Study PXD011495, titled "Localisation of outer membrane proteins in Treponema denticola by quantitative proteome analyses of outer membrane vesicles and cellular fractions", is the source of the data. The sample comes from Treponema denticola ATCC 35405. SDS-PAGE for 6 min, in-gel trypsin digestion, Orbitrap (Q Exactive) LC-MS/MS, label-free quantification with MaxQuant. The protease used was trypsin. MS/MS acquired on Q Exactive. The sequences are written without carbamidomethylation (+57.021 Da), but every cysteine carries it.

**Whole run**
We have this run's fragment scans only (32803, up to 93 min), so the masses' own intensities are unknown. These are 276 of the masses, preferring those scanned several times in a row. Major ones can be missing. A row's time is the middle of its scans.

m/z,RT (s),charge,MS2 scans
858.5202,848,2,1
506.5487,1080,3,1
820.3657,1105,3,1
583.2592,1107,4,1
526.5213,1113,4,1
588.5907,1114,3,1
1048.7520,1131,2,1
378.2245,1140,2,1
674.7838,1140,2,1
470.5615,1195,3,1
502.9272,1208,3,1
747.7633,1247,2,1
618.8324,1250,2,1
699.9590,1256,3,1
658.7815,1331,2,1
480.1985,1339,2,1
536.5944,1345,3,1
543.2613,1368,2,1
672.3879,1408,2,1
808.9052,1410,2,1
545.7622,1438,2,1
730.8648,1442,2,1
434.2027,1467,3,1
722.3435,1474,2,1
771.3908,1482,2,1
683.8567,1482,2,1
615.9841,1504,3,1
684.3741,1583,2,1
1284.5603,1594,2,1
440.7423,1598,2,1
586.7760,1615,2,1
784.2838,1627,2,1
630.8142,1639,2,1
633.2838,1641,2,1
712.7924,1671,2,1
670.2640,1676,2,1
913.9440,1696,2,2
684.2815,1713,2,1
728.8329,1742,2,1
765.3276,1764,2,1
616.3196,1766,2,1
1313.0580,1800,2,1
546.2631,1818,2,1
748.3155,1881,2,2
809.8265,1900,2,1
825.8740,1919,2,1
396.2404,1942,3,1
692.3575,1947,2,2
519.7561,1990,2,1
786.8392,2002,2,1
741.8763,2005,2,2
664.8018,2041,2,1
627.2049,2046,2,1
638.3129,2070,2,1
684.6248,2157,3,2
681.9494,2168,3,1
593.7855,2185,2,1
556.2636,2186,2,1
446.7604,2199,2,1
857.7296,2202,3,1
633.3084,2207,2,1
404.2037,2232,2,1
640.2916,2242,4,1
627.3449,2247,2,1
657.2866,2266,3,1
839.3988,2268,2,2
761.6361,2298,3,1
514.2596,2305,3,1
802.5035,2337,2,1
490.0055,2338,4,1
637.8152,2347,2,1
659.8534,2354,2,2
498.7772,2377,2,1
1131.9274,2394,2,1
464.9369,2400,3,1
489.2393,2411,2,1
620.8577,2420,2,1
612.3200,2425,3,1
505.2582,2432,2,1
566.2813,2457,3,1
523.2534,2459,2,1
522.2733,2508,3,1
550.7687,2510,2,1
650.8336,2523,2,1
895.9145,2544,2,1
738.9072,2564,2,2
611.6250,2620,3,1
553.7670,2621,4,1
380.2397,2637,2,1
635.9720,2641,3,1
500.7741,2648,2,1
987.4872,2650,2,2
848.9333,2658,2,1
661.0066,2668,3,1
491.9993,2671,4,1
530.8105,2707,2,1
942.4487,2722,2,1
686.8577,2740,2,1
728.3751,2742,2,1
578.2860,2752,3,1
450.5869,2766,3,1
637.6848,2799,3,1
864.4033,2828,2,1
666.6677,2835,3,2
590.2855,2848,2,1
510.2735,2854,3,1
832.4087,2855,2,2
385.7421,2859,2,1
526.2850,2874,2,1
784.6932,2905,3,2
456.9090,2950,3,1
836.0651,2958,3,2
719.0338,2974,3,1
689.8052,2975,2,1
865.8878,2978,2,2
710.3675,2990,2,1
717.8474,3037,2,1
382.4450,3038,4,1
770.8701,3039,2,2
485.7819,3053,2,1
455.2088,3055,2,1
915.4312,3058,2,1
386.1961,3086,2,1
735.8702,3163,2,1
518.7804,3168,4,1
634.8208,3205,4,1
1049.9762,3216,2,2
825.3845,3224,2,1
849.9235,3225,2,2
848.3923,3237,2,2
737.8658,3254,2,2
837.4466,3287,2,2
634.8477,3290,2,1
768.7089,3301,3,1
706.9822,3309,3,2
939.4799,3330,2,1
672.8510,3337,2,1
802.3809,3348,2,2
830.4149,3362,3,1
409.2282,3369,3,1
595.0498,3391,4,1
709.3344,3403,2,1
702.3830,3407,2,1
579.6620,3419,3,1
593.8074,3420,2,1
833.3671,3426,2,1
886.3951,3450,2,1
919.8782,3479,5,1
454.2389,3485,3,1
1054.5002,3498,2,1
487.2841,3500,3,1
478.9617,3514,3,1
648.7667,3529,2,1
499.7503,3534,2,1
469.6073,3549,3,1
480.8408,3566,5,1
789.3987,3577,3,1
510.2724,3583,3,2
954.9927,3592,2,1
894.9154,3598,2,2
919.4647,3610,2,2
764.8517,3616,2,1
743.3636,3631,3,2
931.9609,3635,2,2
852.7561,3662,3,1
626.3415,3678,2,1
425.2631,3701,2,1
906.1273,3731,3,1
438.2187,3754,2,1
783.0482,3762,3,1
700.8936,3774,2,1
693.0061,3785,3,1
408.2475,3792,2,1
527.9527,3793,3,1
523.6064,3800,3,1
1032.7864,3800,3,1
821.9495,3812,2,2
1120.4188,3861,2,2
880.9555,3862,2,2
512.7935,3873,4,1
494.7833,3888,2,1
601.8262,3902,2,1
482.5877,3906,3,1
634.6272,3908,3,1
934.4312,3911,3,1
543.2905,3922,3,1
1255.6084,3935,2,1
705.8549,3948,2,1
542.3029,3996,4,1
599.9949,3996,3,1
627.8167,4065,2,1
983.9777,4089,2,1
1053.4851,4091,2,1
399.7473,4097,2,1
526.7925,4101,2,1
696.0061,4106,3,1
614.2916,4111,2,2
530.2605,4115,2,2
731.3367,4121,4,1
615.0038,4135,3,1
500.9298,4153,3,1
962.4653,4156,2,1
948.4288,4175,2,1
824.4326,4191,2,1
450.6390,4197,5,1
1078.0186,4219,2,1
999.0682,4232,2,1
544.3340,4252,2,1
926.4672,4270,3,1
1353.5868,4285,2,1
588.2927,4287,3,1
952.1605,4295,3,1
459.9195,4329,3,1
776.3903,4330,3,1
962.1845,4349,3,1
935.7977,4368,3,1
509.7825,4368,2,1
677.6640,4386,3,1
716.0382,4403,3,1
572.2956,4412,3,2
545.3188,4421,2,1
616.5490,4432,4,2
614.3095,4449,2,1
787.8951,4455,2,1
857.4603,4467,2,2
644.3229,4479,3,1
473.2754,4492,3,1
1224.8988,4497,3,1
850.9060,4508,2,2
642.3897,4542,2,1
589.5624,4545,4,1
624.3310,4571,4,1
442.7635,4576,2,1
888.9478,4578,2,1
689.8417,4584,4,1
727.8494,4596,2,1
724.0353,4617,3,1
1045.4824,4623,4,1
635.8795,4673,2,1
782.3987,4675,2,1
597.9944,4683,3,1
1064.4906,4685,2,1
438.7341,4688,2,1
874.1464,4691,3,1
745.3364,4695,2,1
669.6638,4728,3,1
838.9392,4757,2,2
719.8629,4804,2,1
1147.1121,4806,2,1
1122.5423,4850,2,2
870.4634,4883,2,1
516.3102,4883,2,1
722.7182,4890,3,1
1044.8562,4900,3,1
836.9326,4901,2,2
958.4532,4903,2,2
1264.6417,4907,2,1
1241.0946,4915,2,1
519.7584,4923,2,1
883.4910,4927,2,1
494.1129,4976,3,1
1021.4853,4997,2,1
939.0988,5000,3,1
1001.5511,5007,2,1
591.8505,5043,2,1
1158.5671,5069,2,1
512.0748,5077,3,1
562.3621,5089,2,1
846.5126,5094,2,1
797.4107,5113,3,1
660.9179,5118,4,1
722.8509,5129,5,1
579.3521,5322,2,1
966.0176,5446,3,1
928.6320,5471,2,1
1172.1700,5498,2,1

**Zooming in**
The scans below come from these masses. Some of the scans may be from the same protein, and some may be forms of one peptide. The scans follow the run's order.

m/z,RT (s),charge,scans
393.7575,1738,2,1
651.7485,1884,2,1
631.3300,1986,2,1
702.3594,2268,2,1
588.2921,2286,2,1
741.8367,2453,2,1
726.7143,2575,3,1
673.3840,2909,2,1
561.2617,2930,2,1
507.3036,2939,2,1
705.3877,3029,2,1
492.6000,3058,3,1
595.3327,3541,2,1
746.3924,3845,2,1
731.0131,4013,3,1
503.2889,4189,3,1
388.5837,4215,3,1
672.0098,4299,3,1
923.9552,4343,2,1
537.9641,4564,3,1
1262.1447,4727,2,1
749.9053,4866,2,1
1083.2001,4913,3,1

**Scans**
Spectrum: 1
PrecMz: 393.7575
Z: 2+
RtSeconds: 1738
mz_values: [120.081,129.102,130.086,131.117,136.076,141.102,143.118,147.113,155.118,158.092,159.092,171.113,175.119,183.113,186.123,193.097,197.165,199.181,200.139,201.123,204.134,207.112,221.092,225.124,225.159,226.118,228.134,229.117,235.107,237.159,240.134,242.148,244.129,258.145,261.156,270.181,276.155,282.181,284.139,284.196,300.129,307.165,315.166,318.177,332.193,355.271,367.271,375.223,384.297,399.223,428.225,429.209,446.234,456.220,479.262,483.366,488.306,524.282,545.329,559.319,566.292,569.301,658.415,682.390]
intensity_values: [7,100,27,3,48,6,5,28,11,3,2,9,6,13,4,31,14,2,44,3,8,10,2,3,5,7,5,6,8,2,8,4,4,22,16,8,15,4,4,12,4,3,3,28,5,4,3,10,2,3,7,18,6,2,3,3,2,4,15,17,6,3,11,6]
Fragment assignments: 147.113 [y1 +K] | 276.155 [y2 +E] | 375.223 [y3 +V] | 488.306 [y4 +L] | 545.329 [y5 +G] | 658.415 [y6 +I] | 129.102 [y1-H2O] | 130.086 [y1-NH3] | 258.145 [y2-H2O] | 225.159 [b2-NH3] | 282.181 [b3-NH3] | 270.181 [internal-GLV] | 284.196 [internal-IGL] | 399.223 [internal-GLVE]
Hits:
1. KIGLVEK: 0.99
From: Cyclic di-GMP binding protein TDE_0214 (TDE_0214, Q73R77)
Probably co-isolated: NLLQGGGK/2 at m/z 393.73, with 204.134 [y2] | 228.134 [b2] | 261.156 [y3] | 318.177 [y4] | 446.234 [y5] | 559.319 [y6]

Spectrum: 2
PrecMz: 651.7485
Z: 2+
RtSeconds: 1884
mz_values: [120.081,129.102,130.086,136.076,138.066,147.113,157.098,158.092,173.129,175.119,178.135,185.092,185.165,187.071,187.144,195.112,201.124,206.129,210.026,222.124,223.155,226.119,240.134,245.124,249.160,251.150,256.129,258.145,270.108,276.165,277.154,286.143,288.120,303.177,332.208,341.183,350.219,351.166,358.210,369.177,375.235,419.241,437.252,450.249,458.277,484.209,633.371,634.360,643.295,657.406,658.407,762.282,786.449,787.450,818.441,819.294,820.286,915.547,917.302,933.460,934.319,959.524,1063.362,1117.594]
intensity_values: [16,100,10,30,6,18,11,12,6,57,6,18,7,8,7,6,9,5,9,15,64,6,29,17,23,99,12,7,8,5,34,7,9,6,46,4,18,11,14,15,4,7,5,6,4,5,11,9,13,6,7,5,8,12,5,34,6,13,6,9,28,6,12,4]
Fragment assignments: no assignments
Hits: no confident match

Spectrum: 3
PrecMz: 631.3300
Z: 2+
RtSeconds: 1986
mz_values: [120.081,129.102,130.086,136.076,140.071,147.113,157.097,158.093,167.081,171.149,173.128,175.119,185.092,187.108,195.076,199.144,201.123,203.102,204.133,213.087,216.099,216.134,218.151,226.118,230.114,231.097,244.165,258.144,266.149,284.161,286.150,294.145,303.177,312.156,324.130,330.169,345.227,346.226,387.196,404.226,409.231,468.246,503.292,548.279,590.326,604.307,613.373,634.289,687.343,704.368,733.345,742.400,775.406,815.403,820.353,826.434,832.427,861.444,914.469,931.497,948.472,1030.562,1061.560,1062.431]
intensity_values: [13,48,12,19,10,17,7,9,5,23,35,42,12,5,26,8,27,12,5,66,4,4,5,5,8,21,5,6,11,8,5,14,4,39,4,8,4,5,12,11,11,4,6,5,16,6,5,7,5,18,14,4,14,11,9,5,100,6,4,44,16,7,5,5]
Fragment assignments: 175.119 [y1 +R] | 303.177 [y2 +Q] | 404.226 [y3 +T] | 503.292 [y4 +V] | 590.326 [y5 +S] | 704.368 [y6 +N] | 775.406 [y7 +A] | 832.427 [y8 +G] | 931.497 [y9 +V] | 1030.562 [y10 +V] | 231.097 [b2 +ET] | 330.169 [b3 +V] | 158.093 [y1-NH3] | 286.150 [y2-NH3] | 387.196 [y3-NH3] | 687.343 [y6-NH3] | 815.403 [y8-NH3] | 914.469 [y9-NH3] | 213.087 [b2-H2O] | 312.156 [b3-H2O] | 468.246 [b5-H2O] | 203.102 [a2] | 129.102 [internal-VG-CO] | 157.097 [internal-VG] | 171.149 [internal-VV-CO] | 173.128 [internal-TV-CO] | 187.108 [internal-SV] | 199.144 [internal-VV] | 201.123 [internal-TV] | 230.114 [internal-TQ]
Hits:
1. ETVVGANSVTQR selected as M+1: 0.99
From: Methyl-accepting chemotaxis protein (TDE_1009, Q73NZ1)

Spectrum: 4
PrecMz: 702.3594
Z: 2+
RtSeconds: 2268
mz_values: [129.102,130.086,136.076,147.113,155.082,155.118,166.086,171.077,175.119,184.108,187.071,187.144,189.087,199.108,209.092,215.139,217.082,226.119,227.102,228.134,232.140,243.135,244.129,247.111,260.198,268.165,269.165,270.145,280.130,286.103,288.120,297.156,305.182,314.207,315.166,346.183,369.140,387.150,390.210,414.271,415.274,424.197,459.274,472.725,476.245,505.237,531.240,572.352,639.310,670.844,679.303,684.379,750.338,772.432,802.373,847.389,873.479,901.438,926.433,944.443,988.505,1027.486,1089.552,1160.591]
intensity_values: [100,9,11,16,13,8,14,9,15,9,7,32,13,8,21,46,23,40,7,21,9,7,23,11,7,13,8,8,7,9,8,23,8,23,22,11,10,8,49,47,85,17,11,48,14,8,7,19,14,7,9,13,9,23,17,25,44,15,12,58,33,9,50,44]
Fragment assignments: 175.119 [y1 +R] | 232.140 [y2 +G] | 346.183 [y3 +N] | 572.352 [y5 +II] | 772.432 [y7 +AE] | 873.479 [y8 +T] | 988.505 [y9 +D] | 1089.552 [y10 +T] | 1160.591 [y11 +A] | 244.129 [b2 +DK] | 315.166 [b3 +A] | 531.240 [b5 +TD] | 226.119 [b2-H2O] | 227.102 [b2-NH3] | 297.156 [b3-H2O] | 288.120 [internal-ATD]
Hits:
1. DKATDTAEIINGR: 0.99
From: Methyl-accepting chemotaxis protein (TDE_1009, Q73NZ1)

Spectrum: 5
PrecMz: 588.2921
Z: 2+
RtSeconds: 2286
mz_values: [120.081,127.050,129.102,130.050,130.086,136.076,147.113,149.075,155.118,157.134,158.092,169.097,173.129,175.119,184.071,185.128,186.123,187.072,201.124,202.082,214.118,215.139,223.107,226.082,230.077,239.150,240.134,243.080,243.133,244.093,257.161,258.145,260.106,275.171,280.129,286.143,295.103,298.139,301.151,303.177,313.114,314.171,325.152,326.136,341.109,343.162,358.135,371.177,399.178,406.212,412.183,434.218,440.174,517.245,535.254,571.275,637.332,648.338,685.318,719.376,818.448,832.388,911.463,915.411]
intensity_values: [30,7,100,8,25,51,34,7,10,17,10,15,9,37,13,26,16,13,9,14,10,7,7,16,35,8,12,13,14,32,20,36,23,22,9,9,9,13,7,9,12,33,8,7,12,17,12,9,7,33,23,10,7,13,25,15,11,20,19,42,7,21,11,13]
Fragment assignments: 147.113 [y1 +K] | 275.171 [y2 +Q] | 406.212 [y3 +M] | 535.254 [y4 +E] | 648.338 [y5 +I] | 719.376 [y6 +A] | 818.448 [y7 +V] | 244.093 [b3 +GGE] | 358.135 [b4 +N] | 129.102 [y1-H2O] | 130.086 [y1-NH3] | 257.161 [y2-H2O] | 258.145 [y2-NH3] | 517.245 [y4-H2O] | 226.082 [b3-H2O] | 341.109 [b4-NH3] | 440.174 [b5-NH3] | 314.171 [internal-AIE] | 325.152 [internal-ENV-H2O] | 343.162 [internal-ENV]
Hits:
1. GGENVAIEMQK: 0.99
From: Methyl-accepting chemotaxis protein (TDE_1009, Q73NZ1)

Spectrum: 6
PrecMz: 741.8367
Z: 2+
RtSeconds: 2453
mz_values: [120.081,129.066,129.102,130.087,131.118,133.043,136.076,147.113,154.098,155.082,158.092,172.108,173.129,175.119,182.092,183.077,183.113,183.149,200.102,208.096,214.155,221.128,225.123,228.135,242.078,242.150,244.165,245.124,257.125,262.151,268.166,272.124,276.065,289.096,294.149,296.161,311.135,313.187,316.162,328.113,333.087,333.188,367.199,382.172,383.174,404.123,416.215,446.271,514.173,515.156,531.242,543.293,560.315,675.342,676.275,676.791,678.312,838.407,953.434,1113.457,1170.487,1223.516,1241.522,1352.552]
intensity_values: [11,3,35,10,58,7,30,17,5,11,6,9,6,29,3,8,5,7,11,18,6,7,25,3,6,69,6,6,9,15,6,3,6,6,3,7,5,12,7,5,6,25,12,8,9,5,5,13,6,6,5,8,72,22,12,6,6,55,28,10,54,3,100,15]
Fragment assignments: 175.119 [y1 +R] | 262.151 [y2 +S] | 333.188 [y3 +A] | 446.271 [y4 +I] | 560.315 [y5 +N] | 675.342 [y6 +D] | 838.407 [y7 +Y] | 953.434 [y8 +D] | 1113.457 [y9 +C] | 1170.487 [y10 +G] | 1241.522 [y11 +A] | 242.150 [b2 +IQ] | 313.187 [b3 +A] | 158.092 [y1-NH3] | 245.124 [y2-NH3] | 316.162 [y3-NH3] | 543.293 [y5-NH3] | 1223.516 [y11-H2O] | 1352.552 [y12-NH3] | 225.123 [b2-NH3] | 296.161 [b3-NH3] | 214.155 [a2] | 129.066 [internal-AG] | 172.108 [internal-QA-CO] | 200.102 [internal-QA] | 228.135 [internal-NI] | 257.125 [internal-QAG] | 276.065 [internal-CD] | 289.096 [internal-AGC] | 333.087 [internal-GCD] | 404.123 [internal-AGCD] | 133.043 [imm C(cam)] | 136.076 [imm Y]
Hits:
1. IQAGCDYDNIASR: 0.99
From: Acetyltransferase, GNAT family (TDE_0195, Q73R96)

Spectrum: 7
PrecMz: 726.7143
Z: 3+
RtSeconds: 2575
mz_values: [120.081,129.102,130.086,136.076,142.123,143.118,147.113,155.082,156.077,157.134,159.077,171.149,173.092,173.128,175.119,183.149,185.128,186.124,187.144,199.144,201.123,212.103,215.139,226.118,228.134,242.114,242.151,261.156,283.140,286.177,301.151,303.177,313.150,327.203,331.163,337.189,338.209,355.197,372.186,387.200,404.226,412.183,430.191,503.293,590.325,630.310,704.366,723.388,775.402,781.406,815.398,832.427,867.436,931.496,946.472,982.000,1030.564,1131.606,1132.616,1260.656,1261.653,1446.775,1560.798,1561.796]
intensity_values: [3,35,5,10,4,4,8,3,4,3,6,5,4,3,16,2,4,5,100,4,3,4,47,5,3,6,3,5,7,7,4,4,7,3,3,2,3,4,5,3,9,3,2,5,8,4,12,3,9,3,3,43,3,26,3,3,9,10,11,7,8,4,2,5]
Fragment assignments: 175.119 [y1 +R] | 303.177 [y2 +Q] | 404.226 [y3 +T] | 503.293 [y4 +V] | 590.325 [y5 +S] | 704.366 [y6 +N] | 775.402 [y7 +A] | 832.427 [y8 +G] | 931.496 [y9 +V] | 1030.564 [y10 +V] | 1131.606 [y11 +T] | 1260.656 [y12 +E] | 723.388 [y14++ +GK] | 1560.798 [y15 +D] | 215.139 [b2 +TL] | 286.177 [b3 +A] | 387.200 [y3-NH3] | 815.398 [y8-NH3] | 355.197 [b4-H2O] | 187.144 [a2] | 155.082 [internal-AT-H2O] | 157.134 [internal-LA-CO] | 159.077 [internal-AS] | 171.149 [internal-VV-CO] | 173.092 [internal-AT] | 173.128 [internal-TV-CO] | 185.128 [internal-LA] | 186.124 [internal-GK] | 199.144 [internal-VV] | 201.123 [internal-TV] | 228.134 [internal-VGA] | 301.151 [internal-DGK] | 327.203 [internal-VVGA] | 331.163 [internal-ASAT] | 372.186 [internal-ADGK] | 430.191 [internal-DGKE] | 1132.616 [y11 13C] | 1261.653 [y12 13C] | 1561.796 [y15 13C]
Hits:
1. TLASATADGKETVVGANSVTQR selected as M+2: 0.99
From: Methyl-accepting chemotaxis protein (TDE_1009, Q73NZ1)

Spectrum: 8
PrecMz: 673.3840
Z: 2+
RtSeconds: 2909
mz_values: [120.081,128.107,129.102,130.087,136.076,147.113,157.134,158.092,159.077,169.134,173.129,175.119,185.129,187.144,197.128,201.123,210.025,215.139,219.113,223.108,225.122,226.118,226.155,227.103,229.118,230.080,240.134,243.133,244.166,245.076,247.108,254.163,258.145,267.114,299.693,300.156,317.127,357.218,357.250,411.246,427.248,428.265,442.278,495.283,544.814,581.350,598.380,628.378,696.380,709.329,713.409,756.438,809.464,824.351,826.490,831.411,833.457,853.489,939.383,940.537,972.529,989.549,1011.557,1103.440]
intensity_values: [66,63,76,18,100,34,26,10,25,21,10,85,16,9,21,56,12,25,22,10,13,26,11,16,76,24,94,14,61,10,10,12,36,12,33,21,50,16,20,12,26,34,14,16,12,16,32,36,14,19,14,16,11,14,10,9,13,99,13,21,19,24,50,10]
Fragment assignments: 175.119 [y1 +R] | 598.380 [y5] | 713.409 [y6 +D] | 826.490 [y7 +I] | 989.549 [y8 +Y] | 495.283 [y8++] | 544.814 [y9++ +V] | 159.077 [b2 +GT] | 258.145 [b3 +V] | 357.218 [b4 +V] | 158.092 [y1-NH3] | 411.246 [y3-NH3] | 581.350 [y5-NH3] | 696.380 [y6-NH3] | 809.464 [y7-NH3] | 972.529 [y8-NH3] | 240.134 [b3-H2O] | 300.156 [internal-IDA] | 136.076 [imm Y]
Hits:
1. GTVVYIDAVPRR: 0.99
From: Cyclic di-GMP binding protein TDE_0214 (TDE_0214, Q73R77)

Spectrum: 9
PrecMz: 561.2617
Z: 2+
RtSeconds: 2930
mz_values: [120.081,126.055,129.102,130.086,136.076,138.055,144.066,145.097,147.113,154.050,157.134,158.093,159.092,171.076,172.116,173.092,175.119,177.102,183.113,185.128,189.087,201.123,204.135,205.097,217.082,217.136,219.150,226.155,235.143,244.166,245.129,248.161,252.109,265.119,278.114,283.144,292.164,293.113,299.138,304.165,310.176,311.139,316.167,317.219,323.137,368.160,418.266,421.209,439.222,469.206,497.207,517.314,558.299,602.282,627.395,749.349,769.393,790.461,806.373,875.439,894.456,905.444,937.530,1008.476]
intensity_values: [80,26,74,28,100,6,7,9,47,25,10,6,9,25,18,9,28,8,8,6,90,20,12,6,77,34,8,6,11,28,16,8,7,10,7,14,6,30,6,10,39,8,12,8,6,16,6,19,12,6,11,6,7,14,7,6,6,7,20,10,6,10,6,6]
Fragment assignments: 147.113 [y1 +K] | 310.176 [y2 +Y] | 439.222 [y3 +E] | 602.282 [y4 +Y] | 749.349 [y5 +F] | 806.373 [y6 +G] | 905.444 [y7 +V] | 217.082 [b2 +SE] | 129.102 [y1-H2O] | 130.086 [y1-NH3] | 292.164 [y2-H2O] | 421.209 [y3-H2O] | 189.087 [a2] | 177.102 [internal-GF-CO] | 205.097 [internal-GF] | 265.119 [internal-YE-CO] | 283.144 [internal-FY-CO] | 293.113 [internal-YE] | 304.165 [internal-VGF] | 311.139 [internal-FY] | 368.160 [internal-GFY] | 497.207 [internal-GFYE] | 120.081 [imm F] | 136.076 [imm Y]
Hits:
1. SEVGFYEYK: 0.99
From: Methyl-accepting chemotaxis protein (TDE_1009, Q73NZ1)

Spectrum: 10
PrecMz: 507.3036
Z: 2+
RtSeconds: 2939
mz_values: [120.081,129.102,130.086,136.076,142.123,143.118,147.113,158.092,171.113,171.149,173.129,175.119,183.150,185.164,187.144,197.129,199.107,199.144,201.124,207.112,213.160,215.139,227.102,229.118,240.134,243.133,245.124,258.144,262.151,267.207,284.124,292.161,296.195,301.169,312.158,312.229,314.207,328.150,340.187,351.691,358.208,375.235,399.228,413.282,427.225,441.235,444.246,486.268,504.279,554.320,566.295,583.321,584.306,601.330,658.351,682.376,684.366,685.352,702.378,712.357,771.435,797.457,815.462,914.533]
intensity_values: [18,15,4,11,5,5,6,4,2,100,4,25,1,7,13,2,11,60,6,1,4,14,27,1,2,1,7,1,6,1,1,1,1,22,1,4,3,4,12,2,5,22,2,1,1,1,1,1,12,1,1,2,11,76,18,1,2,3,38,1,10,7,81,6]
Fragment assignments: 175.119 [y1 +R] | 262.151 [y2 +S] | 375.235 [y3 +I] | 504.279 [y4 +E] | 601.330 [y5 +P] | 301.169 [y5++] | 702.378 [y6 +T] | 351.691 [y6++] | 815.462 [y7 +I] | 914.533 [y8 +V] | 199.144 [b2 +VV] | 312.229 [b3 +I] | 158.092 [y1-NH3] | 245.124 [y2-NH3] | 358.208 [y3-NH3] | 486.268 [y4-H2O] | 583.321 [y5-H2O] | 584.306 [y5-NH3] | 292.161 [y5-H2O++] | 684.366 [y6-H2O] | 685.352 [y6-NH3] | 797.457 [y7-H2O] | 399.228 [y7-H2O++] | 171.149 [a2] | 171.113 [internal-TP-CO] | 173.129 [internal-IS-CO] | 185.164 [internal-VI-CO] | 187.144 [internal-IT-CO] | 197.129 [internal-IT-H2O] | 199.107 [internal-TP] | 201.124 [internal-IS] | 213.160 [internal-VI] | 215.139 [internal-IT] | 227.102 [internal-PE] | 243.133 [internal-EI] | 296.195 [internal-VIT-H2O] | 314.207 [internal-VIT] | 328.150 [internal-TPE] | 340.187 [internal-PEI] | 441.235 [internal-ITPE]
Hits:
1. VVITPEISR: 0.99
From: Cyclic di-GMP binding protein TDE_0214 (TDE_0214, Q73R77)

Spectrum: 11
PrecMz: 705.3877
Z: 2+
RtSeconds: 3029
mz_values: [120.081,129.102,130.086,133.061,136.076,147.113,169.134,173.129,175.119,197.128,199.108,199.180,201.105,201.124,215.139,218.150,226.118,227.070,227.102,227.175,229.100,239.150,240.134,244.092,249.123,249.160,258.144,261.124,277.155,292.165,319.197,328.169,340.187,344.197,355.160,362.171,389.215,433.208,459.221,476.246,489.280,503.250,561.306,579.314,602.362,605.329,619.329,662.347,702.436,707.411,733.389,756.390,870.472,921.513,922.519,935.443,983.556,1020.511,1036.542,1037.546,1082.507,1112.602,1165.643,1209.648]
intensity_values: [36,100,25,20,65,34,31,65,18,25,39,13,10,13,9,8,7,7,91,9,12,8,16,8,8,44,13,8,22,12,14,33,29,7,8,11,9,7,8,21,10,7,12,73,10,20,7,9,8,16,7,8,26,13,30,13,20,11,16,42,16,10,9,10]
Fragment assignments: 147.113 [y1 +K] | 218.150 [y2 +A] | 319.197 [y3 +T] | 579.314 [y5 +PY] | 707.411 [y6 +K] | 870.472 [y7 +Y] | 983.556 [y8 +I] | 1112.602 [y9 +E] | 1209.648 [y10 +P] | 605.329 [y10++] | 201.124 [b2 +SL] | 129.102 [y1-H2O] | 130.086 [y1-NH3] | 561.306 [y5-H2O] | 173.129 [a2] | 340.187 [internal-LPE] | 362.171 [internal-PYT] | 433.208 [internal-PYTA] | 503.250 [internal-PEIY] | 136.076 [imm Y]
Hits:
1. SLPEIYKPYTAK: 0.99
From: Acetyltransferase, GNAT family (TDE_0195, Q73R96)
Probably co-isolated: MPVFSDASVSNQK/2 at m/z 705.34, with 229.100 [b2] | 328.169 [b3] | 389.215 [y3] | 476.246 [y4] | 662.347 [y6] | 733.389 [y7] | 935.443 [y9] | 1082.507 [y10]

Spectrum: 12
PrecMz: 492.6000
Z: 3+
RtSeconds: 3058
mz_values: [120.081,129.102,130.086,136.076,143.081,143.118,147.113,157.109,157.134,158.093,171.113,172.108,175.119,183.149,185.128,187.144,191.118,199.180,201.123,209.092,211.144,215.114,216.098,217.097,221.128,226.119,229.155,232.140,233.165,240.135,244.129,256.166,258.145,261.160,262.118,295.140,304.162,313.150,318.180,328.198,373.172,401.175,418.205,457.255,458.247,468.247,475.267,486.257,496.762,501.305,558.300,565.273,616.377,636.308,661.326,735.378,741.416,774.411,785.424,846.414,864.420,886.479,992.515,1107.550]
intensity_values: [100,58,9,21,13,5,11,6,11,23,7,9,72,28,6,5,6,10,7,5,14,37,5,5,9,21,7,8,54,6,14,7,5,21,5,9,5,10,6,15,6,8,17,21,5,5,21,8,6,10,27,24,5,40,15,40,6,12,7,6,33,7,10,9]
Fragment assignments: 175.119 [y1 +R] | 304.162 [y2 +E] | 418.205 [y3 +N] | 565.273 [y4 +F] | 636.308 [y5 +A] | 735.378 [y6 +V] | 864.420 [y7 +E] | 992.515 [y8 +K] | 496.762 [y8++] | 1107.550 [y9 +D] | 143.081 [b2 +AA] | 256.166 [b3 +I] | 741.416 [b7] | 157.109 [y1-H2O] | 158.093 [y1-NH3] | 401.175 [y3-NH3] | 846.414 [y7-H2O] | 143.118 [internal-VA-CO] | 157.134 [internal-AI-CO] | 171.113 [internal-VA] | 185.128 [internal-AI] | 240.135 [internal-KE-H2O] | 244.129 [internal-DK] | 258.145 [internal-KE] | 262.118 [internal-FN] | 318.180 [internal-VAF] | 373.172 [internal-DKE] | 486.257 [internal-LDKE] | 120.081 [imm F]
Hits:
1. AAILDKEVAFNER: 0.99
From: Methyl-accepting chemotaxis protein (TDE_1009, Q73NZ1)

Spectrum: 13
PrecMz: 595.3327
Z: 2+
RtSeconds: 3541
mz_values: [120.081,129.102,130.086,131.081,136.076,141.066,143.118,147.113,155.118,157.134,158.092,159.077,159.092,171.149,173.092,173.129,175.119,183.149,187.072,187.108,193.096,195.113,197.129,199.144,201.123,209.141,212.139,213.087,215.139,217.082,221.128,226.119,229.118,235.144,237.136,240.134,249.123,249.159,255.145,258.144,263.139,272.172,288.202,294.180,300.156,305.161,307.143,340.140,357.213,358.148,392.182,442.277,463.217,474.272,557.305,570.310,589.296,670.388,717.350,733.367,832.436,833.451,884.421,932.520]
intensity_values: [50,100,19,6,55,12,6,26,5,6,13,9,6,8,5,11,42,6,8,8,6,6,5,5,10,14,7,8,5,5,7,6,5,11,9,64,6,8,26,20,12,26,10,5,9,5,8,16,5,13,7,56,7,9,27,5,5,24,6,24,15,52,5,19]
Relative to scan 8, the neutral mass is about 156.10 Da lighter. The peaks in common include that scan's b2, b3, b4 and y1. Moved by the same mass: scan 8's y5 to 442.277 (y4 here), y6 to 557.305 (y5 here), y7 to 670.388 (y6 here), y8 to 833.451 (y7 here).
Fragment assignments: 175.119 [y1 +R] | 272.172 [y2 +P] | 442.277 [y4 +AV] | 557.305 [y5 +D] | 670.388 [y6 +I] | 833.451 [y7 +Y] | 932.520 [y8 +V] | 159.077 [b2 +GT] | 258.144 [b3 +V] | 357.213 [b4 +V] | 158.092 [y1-NH3] | 255.145 [y2-NH3] | 141.066 [b2-H2O] | 240.134 [b3-H2O] | 131.081 [a2] | 171.149 [internal-VV-CO] | 173.129 [internal-TV-CO] | 187.072 [internal-DA] | 197.129 [internal-VP] | 199.144 [internal-VV] | 201.123 [internal-TV] | 229.118 [internal-ID] | 235.144 [internal-VY-CO] | 263.139 [internal-VY] | 300.156 [internal-IDA] | 392.182 [internal-YID] | 463.217 [internal-YIDA] | 136.076 [imm Y]
Hits:
1. GTVVYIDAVPR: 0.99
From: Cyclic di-GMP binding protein TDE_0214 (TDE_0214, Q73R77)

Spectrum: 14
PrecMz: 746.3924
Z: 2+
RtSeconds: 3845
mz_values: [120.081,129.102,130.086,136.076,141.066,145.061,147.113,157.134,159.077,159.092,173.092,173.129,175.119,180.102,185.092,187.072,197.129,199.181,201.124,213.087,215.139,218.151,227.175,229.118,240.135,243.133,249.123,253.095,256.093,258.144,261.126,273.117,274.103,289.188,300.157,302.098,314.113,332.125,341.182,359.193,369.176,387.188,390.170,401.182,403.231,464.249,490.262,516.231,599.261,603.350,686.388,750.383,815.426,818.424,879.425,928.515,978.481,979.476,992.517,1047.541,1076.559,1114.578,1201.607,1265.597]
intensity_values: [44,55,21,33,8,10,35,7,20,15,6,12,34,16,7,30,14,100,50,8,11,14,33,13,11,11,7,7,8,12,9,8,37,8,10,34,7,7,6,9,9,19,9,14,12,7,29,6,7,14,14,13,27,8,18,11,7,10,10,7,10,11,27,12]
Fragment assignments: 147.113 [y1 +K] | 218.151 [y2 +A] | 289.188 [y3 +A] | 403.231 [y4 +N] | 490.262 [y5 +S] | 603.350 [y6 +L] | 750.383 [y7 +M(ox)] | 879.425 [y8 +E] | 992.517 [y9 +I] | 1265.597 [y12 +SGE] | 227.175 [b2 +IL] | 129.102 [y1-H2O] | 130.086 [y1-NH3] | 201.124 [y2-NH3] | 686.388 [y7-CH4SO] | 815.426 [y8-CH4SO] | 928.515 [y9-CH4SO] | 1114.578 [y11-CH4SO] | 1201.607 [y12-CH4SO] | 199.181 [a2] | 240.135 [internal-LSG-H2O] | 256.093 [internal-SGE-H2O] | 258.144 [internal-LSG] | 274.103 [internal-SGE] | 300.157 [internal-GEI] | 387.188 [internal-LSGE] | 390.170 [internal-IEM(ox)]
Hits:
1. ILSGEIEM(ox)LSNAAK: 0.99
From: Methyl-accepting chemotaxis protein (TDE_1009, Q73NZ1)

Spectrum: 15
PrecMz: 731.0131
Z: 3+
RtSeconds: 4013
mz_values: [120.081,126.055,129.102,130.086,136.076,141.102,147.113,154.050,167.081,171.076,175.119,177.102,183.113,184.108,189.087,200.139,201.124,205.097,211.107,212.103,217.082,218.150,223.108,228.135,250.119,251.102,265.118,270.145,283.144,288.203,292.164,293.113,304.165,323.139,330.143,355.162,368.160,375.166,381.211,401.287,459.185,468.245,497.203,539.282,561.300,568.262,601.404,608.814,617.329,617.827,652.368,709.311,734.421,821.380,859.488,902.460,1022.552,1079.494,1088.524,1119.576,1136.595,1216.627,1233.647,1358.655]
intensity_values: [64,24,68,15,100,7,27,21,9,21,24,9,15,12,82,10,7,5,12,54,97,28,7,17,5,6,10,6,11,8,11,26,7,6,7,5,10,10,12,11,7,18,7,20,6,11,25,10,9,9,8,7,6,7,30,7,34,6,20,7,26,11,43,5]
Fragment assignments: 147.113 [y1 +K] | 218.150 [y2 +A] | 381.211 [y3 +Y] | 468.245 [y4 +S] | 539.282 [y5 +A] | 270.145 [y5++] | 652.368 [y6 +I] | 902.460 [y8 +SY] | 1088.524 [y10 +GE] | 1216.627 [y11 +K] | 608.814 [y11++] | 217.082 [b2 +SE] | 129.102 [y1-H2O] | 130.086 [y1-NH3] | 200.139 [y2-H2O] | 201.124 [y2-NH3] | 355.162 [b4-H2O] | 189.087 [a2] | 177.102 [internal-GF-CO] | 205.097 [internal-GF] | 223.108 [internal-SY-CO] | 251.102 [internal-SY] | 265.118 [internal-YE-CO] | 292.164 [internal-YK] | 293.113 [internal-YE] | 304.165 [internal-VGF] | 368.160 [internal-GFY] | 497.203 [internal-GFYE] | 120.081 [imm F] | 136.076 [imm Y]
Hits:
1. SEVGFYEYKGESYIASYAK: 0.99
From: Methyl-accepting chemotaxis protein (TDE_1009, Q73NZ1)

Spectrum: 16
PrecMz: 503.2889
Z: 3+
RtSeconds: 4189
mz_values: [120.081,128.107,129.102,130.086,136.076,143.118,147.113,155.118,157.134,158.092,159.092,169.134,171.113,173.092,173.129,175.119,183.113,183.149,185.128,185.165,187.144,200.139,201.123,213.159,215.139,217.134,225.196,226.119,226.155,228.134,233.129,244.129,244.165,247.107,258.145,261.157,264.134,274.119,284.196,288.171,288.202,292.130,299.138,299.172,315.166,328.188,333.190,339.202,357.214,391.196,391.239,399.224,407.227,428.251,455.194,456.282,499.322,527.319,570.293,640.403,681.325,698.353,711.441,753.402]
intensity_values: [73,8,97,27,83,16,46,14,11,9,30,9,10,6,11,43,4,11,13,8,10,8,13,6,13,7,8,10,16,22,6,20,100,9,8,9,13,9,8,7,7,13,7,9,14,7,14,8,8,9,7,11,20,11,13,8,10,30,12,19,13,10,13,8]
Fragment assignments: 147.113 [y1 +K] | 244.165 [y2 +P] | 407.227 [y3 +Y] | 570.293 [y4 +Y] | 698.353 [y5 +Q] | 244.129 [b2 +KD] | 357.214 [b3 +L] | 456.282 [b4 +V] | 527.319 [b5 +A] | 640.403 [b6 +L] | 711.441 [b7 +A] | 129.102 [y1-H2O] | 130.086 [y1-NH3] | 226.155 [y2-H2O] | 681.325 [y5-NH3] | 226.119 [b2-H2O] | 339.202 [b3-H2O] | 499.322 [a5] | 284.196 [internal-LVA] | 299.172 [internal-AVQ] | 328.188 [internal-DLV] | 391.196 [internal-VQY] | 399.224 [internal-DLVA] | 455.194 [internal-QYY] | 136.076 [imm Y]
Hits:
1. KDLVALAVQYYPK: 0.99
From: Cyclic di-GMP binding protein TDE_0214 (TDE_0214, Q73R77)

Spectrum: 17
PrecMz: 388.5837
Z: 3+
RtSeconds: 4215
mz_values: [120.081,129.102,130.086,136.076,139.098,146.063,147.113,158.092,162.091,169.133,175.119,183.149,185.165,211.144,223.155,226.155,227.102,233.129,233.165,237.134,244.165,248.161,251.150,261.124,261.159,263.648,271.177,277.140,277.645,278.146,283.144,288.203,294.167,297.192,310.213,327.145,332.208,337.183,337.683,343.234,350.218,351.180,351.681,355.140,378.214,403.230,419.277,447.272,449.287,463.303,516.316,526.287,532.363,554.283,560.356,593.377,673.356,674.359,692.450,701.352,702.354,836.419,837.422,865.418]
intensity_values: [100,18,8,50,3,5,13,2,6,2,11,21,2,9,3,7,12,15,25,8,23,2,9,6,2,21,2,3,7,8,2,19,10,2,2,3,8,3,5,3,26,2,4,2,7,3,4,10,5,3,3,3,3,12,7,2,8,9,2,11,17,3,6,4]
Fragment assignments: 147.113 [y1 +K] | 244.165 [y2 +P] | 343.234 [y3 +V] | 593.377 [y5 +HL] | 297.192 [y5++] | 692.450 [y6 +V] | 261.159 [b2 +FL] | 129.102 [y1-H2O] | 130.086 [y1-NH3] | 226.155 [y2-H2O] | 233.165 [a2] | 310.213 [internal-PIV] | 350.218 [internal-IVH] | 447.272 [internal-PIVH] | 449.287 [internal-VHLV] | 463.303 [internal-IVHL] | 560.356 [internal-PIVHL] | 120.081 [imm F]
Hits:
1. FLPIVHLVPK selected as M+1: 0.85
From: Cobalamin biosynthesis protein CbiG (cbiG, Q73Q29)

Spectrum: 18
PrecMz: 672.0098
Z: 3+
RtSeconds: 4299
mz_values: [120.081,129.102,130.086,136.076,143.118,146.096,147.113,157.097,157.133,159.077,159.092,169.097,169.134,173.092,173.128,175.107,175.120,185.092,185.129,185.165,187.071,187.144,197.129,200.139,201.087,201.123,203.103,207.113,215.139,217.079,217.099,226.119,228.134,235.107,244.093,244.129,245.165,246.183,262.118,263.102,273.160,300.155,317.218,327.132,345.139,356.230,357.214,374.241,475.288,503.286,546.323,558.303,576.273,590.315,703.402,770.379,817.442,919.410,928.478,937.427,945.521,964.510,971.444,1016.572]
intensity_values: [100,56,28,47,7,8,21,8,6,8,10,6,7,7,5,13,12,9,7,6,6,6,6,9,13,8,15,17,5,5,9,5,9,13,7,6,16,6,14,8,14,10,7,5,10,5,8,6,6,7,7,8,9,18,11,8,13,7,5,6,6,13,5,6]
Fragment assignments: 147.113 [y1 +K] | 246.183 [y2 +V] | 374.241 [y3 +Q] | 503.286 [y4 +E] | 590.315 [y5 +S] | 703.402 [y6 +L] | 817.442 [y7 +N] | 964.510 [y8 +F] | 203.103 [b2 +TT] | 937.427 [b8] | 129.102 [y1-H2O] | 130.086 [y1-NH3] | 356.230 [y3-H2O] | 357.214 [y3-NH3] | 185.092 [b2-H2O] | 919.410 [b8-H2O] | 175.107 [a2] | 327.132 [internal-SEQ-H2O] | 345.139 [internal-SEQ] | 120.081 [imm F]
Hits:
1. TTEDKFNTIFNLSEQVK: 0.99
From: Methyl-accepting chemotaxis protein (TDE_1009, Q73NZ1)

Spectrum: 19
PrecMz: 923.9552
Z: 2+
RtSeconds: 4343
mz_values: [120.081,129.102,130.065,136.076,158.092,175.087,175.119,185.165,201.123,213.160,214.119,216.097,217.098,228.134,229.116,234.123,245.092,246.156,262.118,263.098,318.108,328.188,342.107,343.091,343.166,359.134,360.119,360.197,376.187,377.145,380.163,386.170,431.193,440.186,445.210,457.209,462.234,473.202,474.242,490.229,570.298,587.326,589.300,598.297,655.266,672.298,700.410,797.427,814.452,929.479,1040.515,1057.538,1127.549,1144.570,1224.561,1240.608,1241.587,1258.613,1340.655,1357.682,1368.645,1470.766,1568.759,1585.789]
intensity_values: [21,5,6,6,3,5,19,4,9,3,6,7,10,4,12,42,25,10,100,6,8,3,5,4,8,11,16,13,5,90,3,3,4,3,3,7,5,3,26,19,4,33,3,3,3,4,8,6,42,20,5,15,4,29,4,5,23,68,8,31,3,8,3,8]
Fragment assignments: 175.119 [y1 +R] | 246.156 [y2 +A] | 360.197 [y3 +N] | 474.242 [y4 +N] | 587.326 [y5 +L] | 700.410 [y6 +I] | 814.452 [y7 +N] | 929.479 [y8 +D] | 1057.538 [y9 +Q] | 1144.570 [y10 +S] | 1258.613 [y11 +N] | 1357.682 [y12 +V] | 1470.766 [y13 +L] | 1585.789 [y14 +D] | 262.118 [b2 +NF] | 377.145 [b3 +D] | 490.229 [b4 +L] | 589.300 [b5 +V] | 158.092 [y1-NH3] | 570.298 [y5-NH3] | 797.427 [y7-NH3] | 1040.515 [y9-NH3] | 1127.549 [y10-NH3] | 1240.608 [y11-H2O] | 1241.587 [y11-NH3] | 1340.655 [y12-NH3] | 1568.759 [y14-NH3] | 245.092 [b2-NH3] | 359.134 [b3-H2O] | 360.119 [b3-NH3] | 473.202 [b4-NH3] | 234.123 [a2] | 462.234 [a4] | 185.165 [internal-LV-CO] | 201.123 [internal-DL-CO] | 213.160 [internal-LV] | 214.119 [internal-VN] | 216.097 [internal-SQ] | 228.134 [internal-NI] | 229.116 [internal-DL] | 328.188 [internal-DLV] | 376.187 [internal-FDL] | 120.081 [imm F]
Hits:
1. NFDLVNSQDNILNNAR: 0.99
From: Methyl-accepting chemotaxis protein (TDE_1009, Q73NZ1)

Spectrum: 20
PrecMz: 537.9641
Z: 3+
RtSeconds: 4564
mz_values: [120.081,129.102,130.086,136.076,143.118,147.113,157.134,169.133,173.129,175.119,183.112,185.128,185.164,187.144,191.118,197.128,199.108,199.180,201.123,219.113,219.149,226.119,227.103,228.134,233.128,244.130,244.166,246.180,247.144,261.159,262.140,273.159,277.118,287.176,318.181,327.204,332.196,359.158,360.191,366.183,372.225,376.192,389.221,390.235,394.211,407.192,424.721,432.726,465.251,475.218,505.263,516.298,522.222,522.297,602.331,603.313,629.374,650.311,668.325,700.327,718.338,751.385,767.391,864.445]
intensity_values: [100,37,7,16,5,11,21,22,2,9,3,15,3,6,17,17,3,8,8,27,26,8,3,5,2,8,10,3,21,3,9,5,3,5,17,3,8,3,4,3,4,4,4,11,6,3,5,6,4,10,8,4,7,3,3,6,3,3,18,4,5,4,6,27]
Fragment assignments: 147.113 [y1 +K] | 262.140 [y2 +D] | 390.235 [y3 +K] | 505.263 [y4 +D] | 668.325 [y5 +Y] | 767.391 [y6 +V] | 864.445 [y7 +P] | 432.726 [y7++] | 185.128 [b2 +LA] | 332.196 [b3 +F] | 129.102 [y1-H2O] | 130.086 [y1-NH3] | 244.130 [y2-H2O] | 372.225 [y3-H2O] | 650.311 [y5-H2O] | 157.134 [a2] | 169.133 [internal-VP-CO] | 191.118 [internal-AF-CO] | 197.128 [internal-VP] | 219.113 [internal-AF] | 219.149 [internal-FV-CO] | 247.144 [internal-FV] | 318.181 [internal-AFV] | 359.158 [internal-DKD] | 360.191 [internal-PVY] | 394.211 [internal-FVF] | 407.192 [internal-YDK] | 465.251 [internal-AFVF] | 475.218 [internal-PVYD] | 522.222 [internal-YDKD] | 603.313 [internal-PVYDK] | 718.338 [internal-PVYDKD] | 120.081 [imm F] | 136.076 [imm Y]
Hits:
1. LAFVFAVPVYDKDK: 0.99
From: Methyl-accepting chemotaxis protein (TDE_1009, Q73NZ1)

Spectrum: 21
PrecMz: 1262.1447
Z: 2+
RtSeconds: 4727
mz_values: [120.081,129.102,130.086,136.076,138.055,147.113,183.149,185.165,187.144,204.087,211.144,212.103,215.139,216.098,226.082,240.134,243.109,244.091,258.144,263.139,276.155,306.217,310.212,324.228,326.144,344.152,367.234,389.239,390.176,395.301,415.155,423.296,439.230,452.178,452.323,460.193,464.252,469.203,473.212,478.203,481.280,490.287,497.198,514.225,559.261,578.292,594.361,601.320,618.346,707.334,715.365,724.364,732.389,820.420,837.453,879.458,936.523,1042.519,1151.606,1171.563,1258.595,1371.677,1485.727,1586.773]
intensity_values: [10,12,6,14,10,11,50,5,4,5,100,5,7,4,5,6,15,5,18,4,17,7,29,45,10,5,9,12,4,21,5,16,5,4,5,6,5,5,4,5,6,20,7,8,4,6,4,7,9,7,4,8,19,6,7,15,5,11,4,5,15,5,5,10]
Fragment assignments: 147.113 [y1 +K] | 276.155 [y2 +E] | 389.239 [y3 +I] | 490.287 [y4 +T] | 618.346 [y5 +Q] | 732.389 [y6 +N] | 879.458 [y7 +F] | 1042.519 [y8 +Y] | 1171.563 [y9 +E] | 1258.595 [y10 +S] | 1371.677 [y11 +L] | 1485.727 [y12 +N] | 1586.773 [y13 +T] | 211.144 [b2 +LP] | 324.228 [b3 +L] | 423.296 [b4 +V] | 594.361 [b6 +GN] | 837.453 [b8 +NE] | 936.523 [b9 +V] | 1151.606 [b11 +TN] | 129.102 [y1-H2O] | 130.086 [y1-NH3] | 258.144 [y2-H2O] | 601.320 [y5-NH3] | 715.365 [y6-NH3] | 306.217 [b3-H2O] | 820.420 [b8-NH3] | 183.149 [a2] | 395.301 [a4] | 187.144 [internal-TI-CO] | 215.139 [internal-TI] | 216.098 [internal-TN] | 226.082 [internal-NE-H2O] | 243.109 [internal-NQ] | 244.091 [internal-NE] | 310.212 [internal-PLV] | 367.234 [internal-PLVG] | 390.176 [internal-FNQ] | 415.155 [internal-GNNE] | 481.280 [internal-PLVGN] | 120.081 [imm F] | 136.076 [imm Y]
Hits:
1. LPLVGNNEVTNLSEYFNQTIEK selected as M+1: 0.99
From: Methyl-accepting chemotaxis protein (TDE_1009, Q73NZ1)

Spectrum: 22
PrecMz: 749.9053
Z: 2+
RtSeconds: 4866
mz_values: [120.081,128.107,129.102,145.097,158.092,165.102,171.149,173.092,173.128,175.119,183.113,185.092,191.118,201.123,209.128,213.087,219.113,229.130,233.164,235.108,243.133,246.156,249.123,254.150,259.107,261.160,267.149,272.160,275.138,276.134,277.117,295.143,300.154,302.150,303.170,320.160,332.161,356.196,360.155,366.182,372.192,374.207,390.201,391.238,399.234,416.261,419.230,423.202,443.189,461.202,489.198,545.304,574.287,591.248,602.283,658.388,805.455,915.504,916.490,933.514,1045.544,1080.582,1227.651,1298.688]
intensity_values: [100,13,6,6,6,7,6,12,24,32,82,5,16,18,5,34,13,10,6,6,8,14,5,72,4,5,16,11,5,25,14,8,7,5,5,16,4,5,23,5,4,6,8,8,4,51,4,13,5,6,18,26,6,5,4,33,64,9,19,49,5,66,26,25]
Fragment assignments: 175.119 [y1 +R] | 246.156 [y2 +A] | 416.261 [y4 +GI] | 545.304 [y5 +E] | 658.388 [y6 +L] | 805.455 [y7 +F] | 933.514 [y8 +Q] | 1080.582 [y9 +F] | 1227.651 [y10 +F] | 1298.688 [y11 +A] | 201.123 [b2 +VT] | 272.160 [b3 +A] | 419.230 [b4 +F] | 158.092 [y1-NH3] | 229.130 [y2-NH3] | 399.234 [y4-NH3] | 915.504 [y8-H2O] | 916.490 [y8-NH3] | 183.113 [b2-H2O] | 254.150 [b3-H2O] | 173.128 [a2] | 145.097 [internal-TA-CO] | 173.092 [internal-TA] | 191.118 [internal-AF-CO] | 219.113 [internal-AF] | 233.164 [internal-FL-CO] | 243.133 [internal-LE] | 261.160 [internal-FL] | 267.149 [internal-FF-CO] | 276.134 [internal-FQ] | 295.143 [internal-FF] | 300.154 [internal-LEG] | 302.150 [internal-TAF-H2O] | 320.160 [internal-TAF] | 366.182 [internal-AFF] | 372.192 [internal-FLE-H2O] | 390.201 [internal-FLE] | 423.202 [internal-FFQ] | 120.081 [imm F]
Hits:
1. VTAFFQFLEGIAR: 0.99
From: Methyl-accepting chemotaxis protein (TDE_1009, Q73NZ1)

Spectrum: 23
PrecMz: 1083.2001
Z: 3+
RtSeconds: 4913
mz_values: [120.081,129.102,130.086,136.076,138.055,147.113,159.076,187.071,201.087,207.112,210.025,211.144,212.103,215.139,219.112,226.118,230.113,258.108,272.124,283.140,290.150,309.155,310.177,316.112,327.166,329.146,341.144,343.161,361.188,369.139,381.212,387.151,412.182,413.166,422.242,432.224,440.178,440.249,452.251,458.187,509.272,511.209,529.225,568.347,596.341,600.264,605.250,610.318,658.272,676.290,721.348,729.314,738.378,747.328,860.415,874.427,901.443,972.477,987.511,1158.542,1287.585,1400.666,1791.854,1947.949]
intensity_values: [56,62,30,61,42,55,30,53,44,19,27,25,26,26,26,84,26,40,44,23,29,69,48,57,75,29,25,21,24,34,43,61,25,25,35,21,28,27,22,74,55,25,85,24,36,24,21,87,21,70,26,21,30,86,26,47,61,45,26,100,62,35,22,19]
Fragment assignments: no assignments
Hits: unknown

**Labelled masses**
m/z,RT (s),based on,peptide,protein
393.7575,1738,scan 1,KIGLVEK,TDE_0214
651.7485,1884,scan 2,unlabelled,-
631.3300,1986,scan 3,ETVVGANSVTQR selected as M+1,Methyl-accepting chemotaxis protein (Q73NZ1)
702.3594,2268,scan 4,DKATDTAEIINGR,Methyl-accepting chemotaxis protein (Q73NZ1)
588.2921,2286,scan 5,GGENVAIEMQK,Methyl-accepting chemotaxis protein (Q73NZ1)
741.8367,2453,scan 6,IQAGCDYDNIASR,"Acetyltransferase, GNAT family (Q73R96)"
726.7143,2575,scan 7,TLASATADGKETVVGANSVTQR selected as M+2,Methyl-accepting chemotaxis protein (Q73NZ1)
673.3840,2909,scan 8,GTVVYIDAVPRR,TDE_0214
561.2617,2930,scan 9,SEVGFYEYK,Methyl-accepting chemotaxis protein (Q73NZ1)
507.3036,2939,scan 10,VVITPEISR,TDE_0214
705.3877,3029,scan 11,SLPEIYKPYTAK,"Acetyltransferase, GNAT family (Q73R96)"
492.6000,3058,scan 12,AAILDKEVAFNER,Methyl-accepting chemotaxis protein (Q73NZ1)
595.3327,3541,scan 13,GTVVYIDAVPR,TDE_0214
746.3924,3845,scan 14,ILSGEIEM(ox)LSNAAK,Methyl-accepting chemotaxis protein (Q73NZ1)
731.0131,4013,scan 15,SEVGFYEYKGESYIASYAK,Methyl-accepting chemotaxis protein (Q73NZ1)
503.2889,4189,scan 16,KDLVALAVQYYPK,TDE_0214
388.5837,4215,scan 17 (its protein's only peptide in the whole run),FLPIVHLVPK selected as M+1,cbiG (rests on one peptide)
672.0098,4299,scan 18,TTEDKFNTIFNLSEQVK,Methyl-accepting chemotaxis protein (Q73NZ1)
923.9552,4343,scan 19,NFDLVNSQDNILNNAR,Methyl-accepting chemotaxis protein (Q73NZ1)
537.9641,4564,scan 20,LAFVFAVPVYDKDK,Methyl-accepting chemotaxis protein (Q73NZ1)
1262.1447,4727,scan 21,LPLVGNNEVTNLSEYFNQTIEK selected as M+1,Methyl-accepting chemotaxis protein (Q73NZ1)
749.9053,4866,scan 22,VTAFFQFLEGIAR,Methyl-accepting chemotaxis protein (Q73NZ1)
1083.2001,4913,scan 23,unlabelled,-

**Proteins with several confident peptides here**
- Scans 1, 8, 10, 13 and 16: 5 peptides of Cyclic di-GMP binding protein TDE_0214 (TDE_0214, Q73R77). These scans cover residues 153-180 and 236-248 of its 314 residues.
- Scans 3, 4, 5, 7, 9, 12, 14, 15, 18, 19, 20, 21 and 22: 13 peptides of Methyl-accepting chemotaxis protein (TDE_1009, Q73NZ1). These scans cover residues 48-73, 88-100, 151-164, 208-223, 244-262, 337-358, 470-491, 561-591 and 635-645 of its 697 residues.
- Scans 6 and 11: 2 peptides of Acetyltransferase, GNAT family (TDE_0195, Q73R96). These scans cover residues 41-52 and 140-152 of its 189 residues.